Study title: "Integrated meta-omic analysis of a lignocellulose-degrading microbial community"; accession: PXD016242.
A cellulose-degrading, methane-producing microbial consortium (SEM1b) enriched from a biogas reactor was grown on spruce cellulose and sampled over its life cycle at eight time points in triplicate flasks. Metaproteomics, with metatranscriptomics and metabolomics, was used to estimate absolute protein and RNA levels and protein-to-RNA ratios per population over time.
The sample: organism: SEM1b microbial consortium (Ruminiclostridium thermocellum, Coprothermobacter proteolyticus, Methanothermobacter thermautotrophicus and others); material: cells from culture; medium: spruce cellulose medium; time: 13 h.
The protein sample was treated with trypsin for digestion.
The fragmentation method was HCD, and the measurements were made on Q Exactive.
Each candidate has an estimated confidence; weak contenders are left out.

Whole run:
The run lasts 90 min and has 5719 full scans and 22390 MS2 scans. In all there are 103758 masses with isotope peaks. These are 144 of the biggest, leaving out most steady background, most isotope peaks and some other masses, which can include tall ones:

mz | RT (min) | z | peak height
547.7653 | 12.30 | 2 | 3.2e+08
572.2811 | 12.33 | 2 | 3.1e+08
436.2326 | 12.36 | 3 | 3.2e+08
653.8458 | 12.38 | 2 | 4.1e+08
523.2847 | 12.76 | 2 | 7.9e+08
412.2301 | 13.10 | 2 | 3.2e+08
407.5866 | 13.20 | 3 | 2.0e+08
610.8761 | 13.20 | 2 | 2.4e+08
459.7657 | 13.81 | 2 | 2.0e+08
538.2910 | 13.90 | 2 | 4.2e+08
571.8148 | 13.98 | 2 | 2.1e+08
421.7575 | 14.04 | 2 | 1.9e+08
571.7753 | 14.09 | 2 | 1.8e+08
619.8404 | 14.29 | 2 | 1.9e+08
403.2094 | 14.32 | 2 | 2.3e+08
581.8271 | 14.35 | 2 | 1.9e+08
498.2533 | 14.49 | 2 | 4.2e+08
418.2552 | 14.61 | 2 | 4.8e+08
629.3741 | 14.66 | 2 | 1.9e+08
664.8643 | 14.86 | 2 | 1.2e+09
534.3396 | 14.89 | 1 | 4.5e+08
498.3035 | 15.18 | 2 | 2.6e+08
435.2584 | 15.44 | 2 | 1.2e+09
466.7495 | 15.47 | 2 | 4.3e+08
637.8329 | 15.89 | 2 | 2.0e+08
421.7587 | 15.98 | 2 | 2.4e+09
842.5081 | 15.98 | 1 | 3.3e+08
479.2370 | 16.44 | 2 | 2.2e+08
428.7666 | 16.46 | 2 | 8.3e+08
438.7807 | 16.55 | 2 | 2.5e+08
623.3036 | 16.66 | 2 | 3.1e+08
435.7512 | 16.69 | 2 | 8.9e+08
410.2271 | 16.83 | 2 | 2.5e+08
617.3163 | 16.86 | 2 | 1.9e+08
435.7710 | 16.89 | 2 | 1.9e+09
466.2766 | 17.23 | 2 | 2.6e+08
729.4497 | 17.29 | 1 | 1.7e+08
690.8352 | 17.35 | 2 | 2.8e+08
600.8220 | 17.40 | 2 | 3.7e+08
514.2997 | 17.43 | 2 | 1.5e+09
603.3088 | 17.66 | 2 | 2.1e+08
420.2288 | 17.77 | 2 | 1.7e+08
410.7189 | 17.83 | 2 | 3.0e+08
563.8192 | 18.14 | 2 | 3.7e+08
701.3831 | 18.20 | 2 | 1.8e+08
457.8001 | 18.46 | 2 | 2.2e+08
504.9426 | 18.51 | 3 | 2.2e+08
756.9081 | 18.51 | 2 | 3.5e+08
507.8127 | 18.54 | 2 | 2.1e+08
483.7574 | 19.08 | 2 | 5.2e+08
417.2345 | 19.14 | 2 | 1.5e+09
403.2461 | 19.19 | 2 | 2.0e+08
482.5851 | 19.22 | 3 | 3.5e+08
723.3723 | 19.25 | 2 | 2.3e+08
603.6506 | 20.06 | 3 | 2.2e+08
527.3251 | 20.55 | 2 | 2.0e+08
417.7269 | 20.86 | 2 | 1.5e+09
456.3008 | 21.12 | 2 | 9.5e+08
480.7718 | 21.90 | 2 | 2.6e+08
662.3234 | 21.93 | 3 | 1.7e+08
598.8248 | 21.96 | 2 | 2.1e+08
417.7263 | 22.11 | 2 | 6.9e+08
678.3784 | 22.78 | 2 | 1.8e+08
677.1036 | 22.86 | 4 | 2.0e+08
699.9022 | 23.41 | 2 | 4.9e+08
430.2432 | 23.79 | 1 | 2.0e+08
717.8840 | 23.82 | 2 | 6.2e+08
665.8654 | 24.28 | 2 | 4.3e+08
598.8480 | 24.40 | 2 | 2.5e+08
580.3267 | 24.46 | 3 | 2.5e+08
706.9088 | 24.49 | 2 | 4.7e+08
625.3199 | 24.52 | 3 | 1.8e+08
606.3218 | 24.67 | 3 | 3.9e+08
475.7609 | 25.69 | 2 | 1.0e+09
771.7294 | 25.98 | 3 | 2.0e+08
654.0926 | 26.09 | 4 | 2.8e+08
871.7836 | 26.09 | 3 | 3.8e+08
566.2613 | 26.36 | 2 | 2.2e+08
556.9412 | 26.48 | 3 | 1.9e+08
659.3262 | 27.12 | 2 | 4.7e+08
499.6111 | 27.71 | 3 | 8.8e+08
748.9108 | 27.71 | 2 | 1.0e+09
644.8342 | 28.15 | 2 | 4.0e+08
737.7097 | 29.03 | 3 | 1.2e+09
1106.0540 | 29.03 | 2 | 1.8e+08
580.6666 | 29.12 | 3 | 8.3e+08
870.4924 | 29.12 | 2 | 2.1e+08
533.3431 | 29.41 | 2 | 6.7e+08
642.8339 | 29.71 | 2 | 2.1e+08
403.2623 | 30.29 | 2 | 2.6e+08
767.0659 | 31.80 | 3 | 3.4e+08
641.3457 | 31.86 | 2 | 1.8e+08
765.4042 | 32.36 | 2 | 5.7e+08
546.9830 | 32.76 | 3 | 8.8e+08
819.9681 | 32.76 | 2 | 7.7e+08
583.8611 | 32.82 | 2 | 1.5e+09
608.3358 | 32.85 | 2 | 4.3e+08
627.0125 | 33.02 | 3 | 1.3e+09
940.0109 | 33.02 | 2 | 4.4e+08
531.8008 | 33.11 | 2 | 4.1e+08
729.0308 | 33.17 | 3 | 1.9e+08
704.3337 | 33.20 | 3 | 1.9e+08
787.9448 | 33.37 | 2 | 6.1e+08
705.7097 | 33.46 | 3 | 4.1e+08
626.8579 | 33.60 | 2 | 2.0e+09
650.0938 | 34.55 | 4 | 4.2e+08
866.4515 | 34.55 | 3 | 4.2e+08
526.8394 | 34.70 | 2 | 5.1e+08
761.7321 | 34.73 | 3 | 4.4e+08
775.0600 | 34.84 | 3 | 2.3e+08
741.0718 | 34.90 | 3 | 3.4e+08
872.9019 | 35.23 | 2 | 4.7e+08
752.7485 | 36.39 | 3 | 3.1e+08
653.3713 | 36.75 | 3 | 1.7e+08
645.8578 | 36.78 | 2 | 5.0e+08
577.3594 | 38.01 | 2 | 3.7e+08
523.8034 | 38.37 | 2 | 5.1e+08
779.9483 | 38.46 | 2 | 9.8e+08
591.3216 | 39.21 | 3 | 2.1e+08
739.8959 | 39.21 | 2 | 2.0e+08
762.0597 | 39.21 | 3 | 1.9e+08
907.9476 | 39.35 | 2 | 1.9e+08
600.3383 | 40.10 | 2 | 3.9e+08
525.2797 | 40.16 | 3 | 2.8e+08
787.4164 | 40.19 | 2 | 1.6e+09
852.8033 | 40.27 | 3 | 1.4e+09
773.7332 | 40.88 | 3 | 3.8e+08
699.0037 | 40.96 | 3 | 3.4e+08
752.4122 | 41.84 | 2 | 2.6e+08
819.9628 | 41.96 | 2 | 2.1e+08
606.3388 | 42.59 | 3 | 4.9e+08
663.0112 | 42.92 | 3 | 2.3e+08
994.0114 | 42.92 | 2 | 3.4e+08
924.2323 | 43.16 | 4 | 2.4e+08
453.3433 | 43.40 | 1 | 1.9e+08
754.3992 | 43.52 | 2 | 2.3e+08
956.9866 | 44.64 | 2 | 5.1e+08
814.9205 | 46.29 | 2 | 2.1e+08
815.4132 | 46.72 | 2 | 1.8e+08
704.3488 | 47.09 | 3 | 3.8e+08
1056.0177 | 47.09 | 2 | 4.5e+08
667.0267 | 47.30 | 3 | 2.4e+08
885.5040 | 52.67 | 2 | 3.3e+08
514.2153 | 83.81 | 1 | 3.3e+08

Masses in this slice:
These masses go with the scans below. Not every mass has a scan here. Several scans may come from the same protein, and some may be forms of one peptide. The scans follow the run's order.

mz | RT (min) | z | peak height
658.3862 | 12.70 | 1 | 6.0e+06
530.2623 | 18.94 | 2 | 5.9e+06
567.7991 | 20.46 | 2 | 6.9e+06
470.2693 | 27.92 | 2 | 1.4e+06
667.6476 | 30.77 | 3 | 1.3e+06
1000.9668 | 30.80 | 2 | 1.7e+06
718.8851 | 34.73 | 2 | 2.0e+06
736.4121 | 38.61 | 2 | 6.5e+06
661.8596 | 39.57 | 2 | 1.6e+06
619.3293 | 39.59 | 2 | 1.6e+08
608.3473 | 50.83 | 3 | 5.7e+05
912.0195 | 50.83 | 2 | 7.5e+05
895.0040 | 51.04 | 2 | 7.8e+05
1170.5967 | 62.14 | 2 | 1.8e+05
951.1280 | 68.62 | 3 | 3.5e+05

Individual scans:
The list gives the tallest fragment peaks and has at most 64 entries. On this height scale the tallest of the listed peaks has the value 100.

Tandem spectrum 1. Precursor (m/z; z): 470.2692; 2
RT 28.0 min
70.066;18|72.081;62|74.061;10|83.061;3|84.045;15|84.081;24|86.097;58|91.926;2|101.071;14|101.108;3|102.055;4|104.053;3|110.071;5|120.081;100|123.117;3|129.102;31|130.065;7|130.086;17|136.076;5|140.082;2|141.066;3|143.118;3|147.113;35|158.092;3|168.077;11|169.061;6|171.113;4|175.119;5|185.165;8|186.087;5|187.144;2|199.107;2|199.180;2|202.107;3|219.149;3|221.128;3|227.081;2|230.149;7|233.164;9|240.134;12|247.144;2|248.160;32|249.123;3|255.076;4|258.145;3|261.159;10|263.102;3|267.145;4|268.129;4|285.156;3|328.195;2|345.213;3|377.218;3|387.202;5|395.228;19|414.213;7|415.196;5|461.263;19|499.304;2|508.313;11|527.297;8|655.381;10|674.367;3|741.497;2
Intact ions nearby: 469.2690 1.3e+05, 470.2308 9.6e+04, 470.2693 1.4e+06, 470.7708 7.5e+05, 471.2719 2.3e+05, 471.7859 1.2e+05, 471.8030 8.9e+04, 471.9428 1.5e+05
Peak labels: 72.08 immonium V; 74.06 immonium T; 84.05 immonium Q-NH3; 84.08 immonium K-NH3; 86.10 immonium L/I; 101.07 a1; 101.11 immonium K; 120.08 immonium F; 129.10 y1-H2O; 130.09 y1-NH3; 147.11 y1; 158.09 a2; 168.08 b2-H2O; 169.06 b2-NH3; 186.09 b2; 219.15 int VF-CO; 221.13 int FT-CO; 230.15 y2-H2O; 233.16 int FL-CO; 247.14 int VF; 248.16 y2; 249.12 int FT; 261.16 int FL; 267.15 b3-H2O; 268.13 b3-NH3; 285.16 b3; 328.20 y5²⁺; 377.22 y3-H2O; 395.23 y3; 414.21 b4-H2O; 415.20 b4-NH3; 461.26 precursor-H2O²⁺; 508.31 y4; 527.30 b5-H2O; 655.38 y5; 674.37 b6-H2O
Proposed peptides:
1. QGVFLFTK (near certain, 99%)

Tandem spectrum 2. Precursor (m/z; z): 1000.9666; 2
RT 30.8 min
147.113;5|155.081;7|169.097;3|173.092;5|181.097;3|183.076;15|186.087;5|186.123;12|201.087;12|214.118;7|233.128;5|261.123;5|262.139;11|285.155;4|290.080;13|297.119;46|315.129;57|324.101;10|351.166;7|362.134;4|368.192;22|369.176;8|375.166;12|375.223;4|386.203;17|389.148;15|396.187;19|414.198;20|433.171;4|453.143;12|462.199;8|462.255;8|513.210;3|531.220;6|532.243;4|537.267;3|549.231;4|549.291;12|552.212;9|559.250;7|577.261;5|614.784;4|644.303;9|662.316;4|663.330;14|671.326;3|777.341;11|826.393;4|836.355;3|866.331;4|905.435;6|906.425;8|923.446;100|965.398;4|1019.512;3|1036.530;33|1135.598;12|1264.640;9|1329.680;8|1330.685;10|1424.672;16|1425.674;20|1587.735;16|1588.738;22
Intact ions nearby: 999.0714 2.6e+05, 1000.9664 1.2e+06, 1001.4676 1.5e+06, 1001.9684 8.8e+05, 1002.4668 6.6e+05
Peak labels: 147.11 y1; 173.09 a2; 183.08 b2-H2O; 186.09 int AN; 186.12 int NV-CO; 201.09 b2; 214.12 int NV; 233.13 int PY-CO; 261.12 int PY; 262.14 y2; 285.16 int ANV; 290.08 int C[Carbamidomethyl]E; 297.12 b3-H2O; 315.13 b3; 324.10 int YC[Carbamidomethyl]; 375.17 int PYN; 375.22 y3; 386.20 a4; 389.15 int C[Carbamidomethyl]EV; 396.19 b4-H2O; 414.20 b4; 453.14 int YC[Carbamidomethyl]E; 462.20 int PYNS; 462.26 y4; 549.23 int PYNSS; 549.29 y5; 552.21 int VYC[Carbamidomethyl]E; 559.25 b5-H2O; 577.26 b5; 662.32 int PYNSSI; 663.33 y6; 826.39 y7; 866.33 b7; 905.44 y8-H2O; 906.43 y8-NH3; 923.45 y8; 965.40 b8; 1019.51 y9-NH3; 1036.53 y9; 1135.60 y10; 1264.64 y11; 1424.67 y12; 1425.67 y12 13C; 1587.74 y13; 1588.74 y13 13C
Proposed peptides:
1. EANVYC[Carbamidomethyl]EVLPYNSSIDK (near certain, 99%)

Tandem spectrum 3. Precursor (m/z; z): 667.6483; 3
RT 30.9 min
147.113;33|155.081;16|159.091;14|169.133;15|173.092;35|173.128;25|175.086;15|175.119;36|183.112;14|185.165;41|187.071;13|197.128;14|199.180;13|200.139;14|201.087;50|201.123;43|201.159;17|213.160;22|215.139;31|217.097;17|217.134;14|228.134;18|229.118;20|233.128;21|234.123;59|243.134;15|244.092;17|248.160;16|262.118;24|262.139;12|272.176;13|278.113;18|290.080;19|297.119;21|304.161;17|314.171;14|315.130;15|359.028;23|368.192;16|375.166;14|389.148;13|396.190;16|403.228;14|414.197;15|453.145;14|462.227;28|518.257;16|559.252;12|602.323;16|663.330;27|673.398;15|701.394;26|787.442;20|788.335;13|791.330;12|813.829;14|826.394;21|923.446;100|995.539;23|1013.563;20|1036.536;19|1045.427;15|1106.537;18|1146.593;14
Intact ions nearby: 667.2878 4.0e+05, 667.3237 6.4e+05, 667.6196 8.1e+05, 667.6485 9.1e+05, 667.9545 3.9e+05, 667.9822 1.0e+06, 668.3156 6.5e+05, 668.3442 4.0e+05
The same neutral mass as scan 2, in a different charge state and at about the same time. Shared peaks include scan 2's b3, b4, y1, y2, y6, y7, y8 and y9.
Peak labels: 147.11 y1; 173.09 a2; 201.09 b2; 262.14 y2; 297.12 b3-H2O; 315.13 b3; 375.17 int PYN; 389.15 int C[Carbamidomethyl]EV; 396.19 b4-H2O; 414.20 b4; 453.15 int YC[Carbamidomethyl]E; 462.23 y8²⁺; 559.25 b5-H2O; 663.33 y6; 826.39 y7; 923.45 y8; 1036.54 y9
Proposed peptides:
1. EANVYC[Carbamidomethyl]EVLPYNSSIDK (near certain, 99%)

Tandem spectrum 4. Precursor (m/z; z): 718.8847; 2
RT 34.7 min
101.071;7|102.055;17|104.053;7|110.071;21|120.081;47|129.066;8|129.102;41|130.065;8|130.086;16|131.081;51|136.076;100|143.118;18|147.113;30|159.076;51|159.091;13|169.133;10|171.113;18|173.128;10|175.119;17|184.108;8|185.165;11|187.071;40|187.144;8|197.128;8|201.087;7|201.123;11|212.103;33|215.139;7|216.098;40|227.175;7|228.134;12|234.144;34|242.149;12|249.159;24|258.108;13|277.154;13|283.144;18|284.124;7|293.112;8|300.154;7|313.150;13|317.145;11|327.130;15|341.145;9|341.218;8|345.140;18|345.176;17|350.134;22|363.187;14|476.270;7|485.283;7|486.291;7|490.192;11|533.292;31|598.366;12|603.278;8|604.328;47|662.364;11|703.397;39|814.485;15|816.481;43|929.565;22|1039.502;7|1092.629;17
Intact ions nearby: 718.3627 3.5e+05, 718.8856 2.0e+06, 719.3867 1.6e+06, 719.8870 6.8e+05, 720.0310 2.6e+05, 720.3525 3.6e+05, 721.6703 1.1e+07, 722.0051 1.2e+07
Peak labels: 101.07 int AG-CO; 102.06 immonium E; 129.07 int AG; 129.10 y1-H2O; 130.09 y1-NH3; 131.08 a2; 136.08 immonium Y; 143.12 int VA-CO; 147.11 y1; 159.08 b2; 171.11 int VA; 187.07 int GE; 216.10 b3; 227.18 int LL; 228.13 int VAG; 234.14 y2; 242.15 int AGL; 249.16 int YL-CO; 258.11 int AGE; 277.15 int YL; 293.11 int EY; 300.15 int GLE; 317.15 a4; 327.13 b4-H2O; 341.22 int LVAG; 345.14 b4; 345.18 y3-H2O; 350.13 int GEY; 363.19 y3; 476.27 y4; 490.19 b5-H2O; 533.29 y5; 603.28 b6-H2O; 604.33 y6; 703.40 y7; 816.48 y8; 929.57 y9; 1092.63 y10
Proposed peptides:
1. SAGEYLLVAGLESK (near certain, 99%)

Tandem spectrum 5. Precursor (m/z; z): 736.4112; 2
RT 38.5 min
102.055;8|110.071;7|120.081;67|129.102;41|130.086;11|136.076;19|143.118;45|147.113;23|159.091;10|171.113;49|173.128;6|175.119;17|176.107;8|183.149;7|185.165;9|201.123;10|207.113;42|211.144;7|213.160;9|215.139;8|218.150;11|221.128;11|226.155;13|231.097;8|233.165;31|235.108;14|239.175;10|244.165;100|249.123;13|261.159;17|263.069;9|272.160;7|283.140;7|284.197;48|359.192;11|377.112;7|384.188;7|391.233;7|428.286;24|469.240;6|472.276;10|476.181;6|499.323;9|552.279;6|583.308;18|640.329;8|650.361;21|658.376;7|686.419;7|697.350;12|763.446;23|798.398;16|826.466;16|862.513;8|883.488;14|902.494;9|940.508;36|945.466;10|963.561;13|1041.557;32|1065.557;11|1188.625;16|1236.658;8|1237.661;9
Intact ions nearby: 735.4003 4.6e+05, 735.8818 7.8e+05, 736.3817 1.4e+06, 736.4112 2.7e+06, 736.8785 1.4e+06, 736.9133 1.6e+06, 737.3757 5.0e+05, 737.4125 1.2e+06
Peak labels: 120.08 immonium F; 129.10 y1-H2O; 130.09 y1-NH3; 143.12 a2; 147.11 y1; 171.11 b2; 185.17 int VL-CO; 213.16 int VL; 221.13 int FT-CO; 226.16 y2-H2O; 233.17 int IF-CO; 244.17 y2; 249.12 int FT; 261.16 int IF; 283.14 int GGPA; 284.20 b3; 359.19 y3; 472.28 y4; 583.31 int PASVLD; 658.38 y6; 826.47 y8; 883.49 y9; 940.51 y10; 1041.56 y11; 1188.63 y12
Proposed peptides:
1. GIIFTGGPASVLDPK (near certain, 99%)

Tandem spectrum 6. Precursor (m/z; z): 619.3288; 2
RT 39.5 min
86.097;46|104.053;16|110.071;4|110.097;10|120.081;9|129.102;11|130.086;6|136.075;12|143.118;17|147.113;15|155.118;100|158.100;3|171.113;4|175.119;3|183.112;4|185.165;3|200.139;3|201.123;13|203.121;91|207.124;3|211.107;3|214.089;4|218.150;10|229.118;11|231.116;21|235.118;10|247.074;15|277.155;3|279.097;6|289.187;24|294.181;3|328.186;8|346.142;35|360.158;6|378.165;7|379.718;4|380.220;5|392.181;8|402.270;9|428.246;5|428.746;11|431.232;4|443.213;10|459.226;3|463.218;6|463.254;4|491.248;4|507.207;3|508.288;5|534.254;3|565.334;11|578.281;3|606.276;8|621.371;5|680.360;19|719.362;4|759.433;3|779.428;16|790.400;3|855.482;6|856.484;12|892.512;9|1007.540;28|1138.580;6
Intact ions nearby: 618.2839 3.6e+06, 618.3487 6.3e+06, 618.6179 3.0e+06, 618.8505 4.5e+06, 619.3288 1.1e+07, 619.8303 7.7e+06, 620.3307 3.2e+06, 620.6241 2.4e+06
Peak labels: 86.10 immonium L/I; 104.05 immonium M; 129.10 y1-H2O; 130.09 y1-NH3; 136.08 immonium Y; 147.11 y1; 247.07 b2; 346.14 b3; 431.23 a4; 459.23 b4; 779.43 y6; 892.51 y7
Proposed peptides:
1. [Acetyl]-M[Oxidation]GVLLENLYK (toss-up, 45%)

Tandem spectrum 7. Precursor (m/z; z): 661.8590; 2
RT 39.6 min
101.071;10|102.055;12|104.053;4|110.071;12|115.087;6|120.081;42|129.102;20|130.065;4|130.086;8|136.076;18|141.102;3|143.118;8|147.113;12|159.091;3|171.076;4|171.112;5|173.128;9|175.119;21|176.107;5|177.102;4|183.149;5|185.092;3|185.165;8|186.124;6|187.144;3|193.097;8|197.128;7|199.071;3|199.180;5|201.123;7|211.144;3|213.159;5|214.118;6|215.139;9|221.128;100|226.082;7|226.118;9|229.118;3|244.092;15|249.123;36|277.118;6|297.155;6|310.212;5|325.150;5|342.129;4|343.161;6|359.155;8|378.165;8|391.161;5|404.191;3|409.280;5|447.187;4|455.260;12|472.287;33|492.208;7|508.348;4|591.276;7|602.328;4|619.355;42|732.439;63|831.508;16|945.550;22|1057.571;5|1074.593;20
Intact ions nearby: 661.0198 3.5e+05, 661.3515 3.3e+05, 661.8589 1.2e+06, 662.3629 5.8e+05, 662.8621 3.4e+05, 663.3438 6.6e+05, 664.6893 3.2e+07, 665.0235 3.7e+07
Peak labels: 102.06 immonium E; 120.08 immonium F; 173.13 int SI-CO; 175.12 y1; 185.09 int PS; 185.17 int VI-CO; 186.12 int NV-CO; 201.12 int SI; 213.16 int VI; 214.12 int NV; 221.13 a2; 226.08 int EN-H2O; 244.09 int EN; 249.12 b2; 277.12 int FE; 325.15 int ENV-H2O; 343.16 int ENV; 378.17 b3; 391.16 int FEN; 455.26 y4-NH3; 472.29 y4; 492.21 b4; 591.28 b5; 602.33 y5-NH3; 619.36 y5; 732.44 y6; 831.51 y7; 945.55 y8; 1057.57 y9-NH3; 1074.59 y9
Proposed peptides:
1. TFENVIFPSIR (near certain, 99%)

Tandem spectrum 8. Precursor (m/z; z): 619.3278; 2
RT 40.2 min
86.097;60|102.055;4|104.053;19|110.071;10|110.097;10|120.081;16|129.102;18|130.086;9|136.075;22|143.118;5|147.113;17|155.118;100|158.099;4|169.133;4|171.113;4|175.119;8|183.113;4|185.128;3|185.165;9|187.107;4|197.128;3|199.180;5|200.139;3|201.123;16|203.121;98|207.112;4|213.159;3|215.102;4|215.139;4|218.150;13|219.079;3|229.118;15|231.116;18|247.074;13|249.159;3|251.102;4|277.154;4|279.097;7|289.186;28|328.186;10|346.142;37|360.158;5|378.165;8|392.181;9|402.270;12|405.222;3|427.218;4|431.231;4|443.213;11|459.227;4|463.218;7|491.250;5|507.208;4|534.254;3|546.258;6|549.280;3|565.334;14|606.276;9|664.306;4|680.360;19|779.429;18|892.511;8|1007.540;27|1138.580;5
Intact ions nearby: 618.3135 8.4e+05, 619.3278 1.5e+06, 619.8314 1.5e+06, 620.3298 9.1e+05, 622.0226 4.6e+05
Peak labels: 86.10 immonium L/I; 102.06 immonium E; 104.05 immonium M; 129.10 y1-H2O; 130.09 y1-NH3; 136.08 immonium Y; 147.11 y1; 219.08 a2; 247.07 b2; 346.14 b3; 431.23 a4; 459.23 b4; 779.43 y6; 892.51 y7
Proposed peptides:
1. [Acetyl]-M[Oxidation]GVLLENLYK (long shot, 35%)

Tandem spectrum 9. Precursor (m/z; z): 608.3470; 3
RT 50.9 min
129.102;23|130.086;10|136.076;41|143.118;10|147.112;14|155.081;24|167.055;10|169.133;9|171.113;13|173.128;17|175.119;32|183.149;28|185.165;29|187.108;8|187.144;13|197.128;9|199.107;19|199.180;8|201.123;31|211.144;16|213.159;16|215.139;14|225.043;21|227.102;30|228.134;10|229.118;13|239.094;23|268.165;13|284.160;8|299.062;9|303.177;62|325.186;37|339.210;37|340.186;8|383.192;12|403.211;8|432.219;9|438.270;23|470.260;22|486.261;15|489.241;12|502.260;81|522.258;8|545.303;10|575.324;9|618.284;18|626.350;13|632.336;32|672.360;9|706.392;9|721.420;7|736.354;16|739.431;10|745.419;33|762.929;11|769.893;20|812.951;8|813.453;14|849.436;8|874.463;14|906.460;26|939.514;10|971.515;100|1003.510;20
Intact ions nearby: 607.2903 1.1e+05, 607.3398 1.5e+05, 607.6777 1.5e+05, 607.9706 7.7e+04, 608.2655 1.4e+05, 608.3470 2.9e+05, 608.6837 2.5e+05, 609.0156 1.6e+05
Peak labels: 175.12 y1; 284.16 b3-H2O; 303.18 y2; 325.19 int PIN; 340.19 int LPE; 432.22 y3; 438.27 int LPIN; 486.26 y8²⁺; 545.30 y4; 626.35 b6; 632.34 y5; 721.42 b7-H2O; 739.43 b7; 745.42 y6; 874.46 y7; 971.52 y8
Proposed peptides:
1. TSLPINILPEISIEQR (near certain, 98%)

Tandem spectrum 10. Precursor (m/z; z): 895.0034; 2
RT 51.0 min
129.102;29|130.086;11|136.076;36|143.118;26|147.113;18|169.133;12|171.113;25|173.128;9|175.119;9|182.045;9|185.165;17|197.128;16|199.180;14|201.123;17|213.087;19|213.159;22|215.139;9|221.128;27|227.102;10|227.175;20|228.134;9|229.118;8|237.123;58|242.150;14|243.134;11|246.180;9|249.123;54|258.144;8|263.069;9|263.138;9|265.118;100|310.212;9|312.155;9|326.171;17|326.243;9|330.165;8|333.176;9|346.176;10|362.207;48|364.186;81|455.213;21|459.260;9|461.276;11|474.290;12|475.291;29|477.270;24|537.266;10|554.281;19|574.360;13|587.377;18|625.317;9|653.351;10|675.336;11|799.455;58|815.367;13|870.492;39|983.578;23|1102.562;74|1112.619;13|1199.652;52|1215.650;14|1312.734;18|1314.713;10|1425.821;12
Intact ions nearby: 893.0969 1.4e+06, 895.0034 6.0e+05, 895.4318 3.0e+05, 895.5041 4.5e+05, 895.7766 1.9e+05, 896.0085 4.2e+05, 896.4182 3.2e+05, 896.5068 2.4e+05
Peak labels: 129.10 y1-H2O; 130.09 y1-NH3; 147.11 y1; 221.13 a2; 249.12 b2; 310.21 int VIP; 312.16 int LTD-H2O; 326.24 int IIV; 330.17 int LTD; 362.21 b3; 475.29 b4; 574.36 b5; 1102.56 y10; 1215.65 y11; 1314.71 y12
Proposed peptides:
1. TFIIVIPEGTLTDEIK (very likely, 90%)

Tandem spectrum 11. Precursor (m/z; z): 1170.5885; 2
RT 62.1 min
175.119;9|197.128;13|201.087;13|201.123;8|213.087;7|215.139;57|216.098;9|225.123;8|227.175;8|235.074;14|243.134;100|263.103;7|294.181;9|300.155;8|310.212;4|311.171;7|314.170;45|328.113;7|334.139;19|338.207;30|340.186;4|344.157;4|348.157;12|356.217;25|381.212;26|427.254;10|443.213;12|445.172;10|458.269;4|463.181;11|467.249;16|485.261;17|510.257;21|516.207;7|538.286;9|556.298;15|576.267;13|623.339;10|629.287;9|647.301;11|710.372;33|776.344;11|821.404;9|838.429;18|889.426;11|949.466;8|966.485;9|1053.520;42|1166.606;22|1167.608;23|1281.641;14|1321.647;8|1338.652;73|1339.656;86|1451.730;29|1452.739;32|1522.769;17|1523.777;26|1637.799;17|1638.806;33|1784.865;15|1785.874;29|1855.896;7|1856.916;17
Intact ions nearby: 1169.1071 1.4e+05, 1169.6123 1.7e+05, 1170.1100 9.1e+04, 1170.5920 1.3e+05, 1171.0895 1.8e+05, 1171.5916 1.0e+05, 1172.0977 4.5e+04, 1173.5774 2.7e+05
Peak labels: 201.09 int EA; 201.12 int IS; 215.14 a2; 216.10 int SQ; 225.12 b2-H2O; 227.18 int IL; 243.13 b2; 263.10 int FD; 294.18 y2; 300.16 int DAL; 314.17 int LEA; 334.14 int AFD; 338.21 b3-H2O; 344.16 int SQQ; 348.16 int EAF; 356.22 b3; 381.21 y3; 427.25 int ILEA; 463.18 int EAFD; 467.25 b4-H2O; 485.26 b4; 510.26 y4; 538.29 b5-H2O; 556.30 b5; 623.34 y5; 710.37 y6; 821.40 y7-NH3; 838.43 y7; 889.43 b8; 949.47 y8-NH3; 966.49 y8; 1053.52 y9; 1166.61 y10; 1167.61 y10 13C; 1281.64 y11; 1338.65 y12; 1339.66 y12 13C; 1451.73 y13; 1452.74 y13 13C; 1522.77 y14; 1523.78 y14 13C; 1637.80 y15; 1784.87 y16; 1785.87 y16 13C; 1855.90 y17
Proposed peptides:
1. EILEAFDALGDISQQSLESFK (near certain, 99%)

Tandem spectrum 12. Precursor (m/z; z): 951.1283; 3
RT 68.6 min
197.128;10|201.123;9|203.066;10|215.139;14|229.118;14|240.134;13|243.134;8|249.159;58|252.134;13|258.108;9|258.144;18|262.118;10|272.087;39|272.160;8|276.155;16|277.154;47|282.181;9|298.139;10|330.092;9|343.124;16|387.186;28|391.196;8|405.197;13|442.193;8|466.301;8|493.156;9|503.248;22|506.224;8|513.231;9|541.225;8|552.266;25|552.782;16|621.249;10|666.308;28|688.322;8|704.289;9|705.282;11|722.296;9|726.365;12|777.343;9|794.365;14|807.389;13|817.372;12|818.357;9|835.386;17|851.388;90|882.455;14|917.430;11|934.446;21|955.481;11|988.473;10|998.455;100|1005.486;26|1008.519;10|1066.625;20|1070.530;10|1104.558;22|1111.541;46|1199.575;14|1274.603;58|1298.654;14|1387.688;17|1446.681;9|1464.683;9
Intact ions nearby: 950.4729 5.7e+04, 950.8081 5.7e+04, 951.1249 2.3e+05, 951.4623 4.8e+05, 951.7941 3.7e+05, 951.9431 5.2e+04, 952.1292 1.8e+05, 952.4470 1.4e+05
Peak labels: 197.13 int TI-H2O; 203.07 int SD; 215.14 int TI; 249.16 a2; 258.14 y2-H2O; 262.12 int NF; 272.16 int SAI; 276.16 y2; 277.15 b2; 387.19 y3-H2O; 391.20 b3; 405.20 y3; 506.22 b4; 552.27 y4; 621.25 b5; 666.31 y5; 704.29 b6-H2O; 722.30 b6; 777.34 y6-NH3; 794.37 y6; 807.39 a7; 817.37 b7-H2O; 818.36 b7-NH3; 835.39 b7; 851.39 y7; 917.43 b8-NH3; 934.45 b8; 998.46 y8; 1005.49 b9; 1104.56 b10; 1111.54 y9; 1274.60 y10; 1387.69 y11; 1446.68 b14-H2O; 1464.68 b14
Proposed peptides:
1. YLNDDTIVAVSDSAIYLFGQNFEEK (near certain, 99%)

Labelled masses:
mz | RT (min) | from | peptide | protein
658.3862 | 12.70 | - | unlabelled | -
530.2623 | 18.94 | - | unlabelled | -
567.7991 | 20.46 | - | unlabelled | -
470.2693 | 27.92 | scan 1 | QGVFLFTK | Uncharacterized protein (A3DIY1)
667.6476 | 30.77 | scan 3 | EANVYC[Carbamidomethyl]EVLPYNSSIDK | guaA
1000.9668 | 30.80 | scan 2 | EANVYC[Carbamidomethyl]EVLPYNSSIDK | guaA
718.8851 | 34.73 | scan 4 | SAGEYLLVAGLESK | Uncharacterized protein (A3DIY1)
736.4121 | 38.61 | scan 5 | GIIFTGGPASVLDPK | guaA
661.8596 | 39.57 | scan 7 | TFENVIFPSIR | Uncharacterized protein (A3DIY1)
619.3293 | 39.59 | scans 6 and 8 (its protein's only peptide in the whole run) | [Acetyl]-M[Oxidation]GVLLENLYK (only a guess) | Purine catabolism regulatory protein (A0A1H3A4K0), if the peptide is right (rests on one peptide)
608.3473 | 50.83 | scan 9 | TSLPINILPEISIEQR | Pilus assembly protein (A3DGH2)
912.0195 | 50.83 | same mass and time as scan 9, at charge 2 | TSLPINILPEISIEQR | Pilus assembly protein (A3DGH2)
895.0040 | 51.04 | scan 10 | TFIIVIPEGTLTDEIK | Pilus assembly protein (A3DGH2)
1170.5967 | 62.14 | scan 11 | EILEAFDALGDISQQSLESFK | Pilus assembly protein (A3DGH2)
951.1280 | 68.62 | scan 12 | YLNDDTIVAVSDSAIYLFGQNFEEK | Uncharacterized protein (A3DIY1)

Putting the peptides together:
- Scans 1, 4, 7 and 12: 4 peptides of Uncharacterized protein (Cthe_2711, A3DIY1, Acetivibrio thermocellus). These scans cover residues 122-135, 185-192 and 241-276 of its 393 residues.
- Scans 2, 3 and 5: 2 peptides of GMP synthase [glutamine-hydrolyzing] (guaA, A3DCD4, Acetivibrio thermocellus). These scans cover residues 25-41 and 49-63 of its 511 residues.
- Scans 9, 10 and 11: 3 peptides of Pilus assembly protein (Cthe_1830, A3DGH2, Acetivibrio thermocellus). These scans cover residues 93-113, 237-252 and 350-365 of its 404 residues.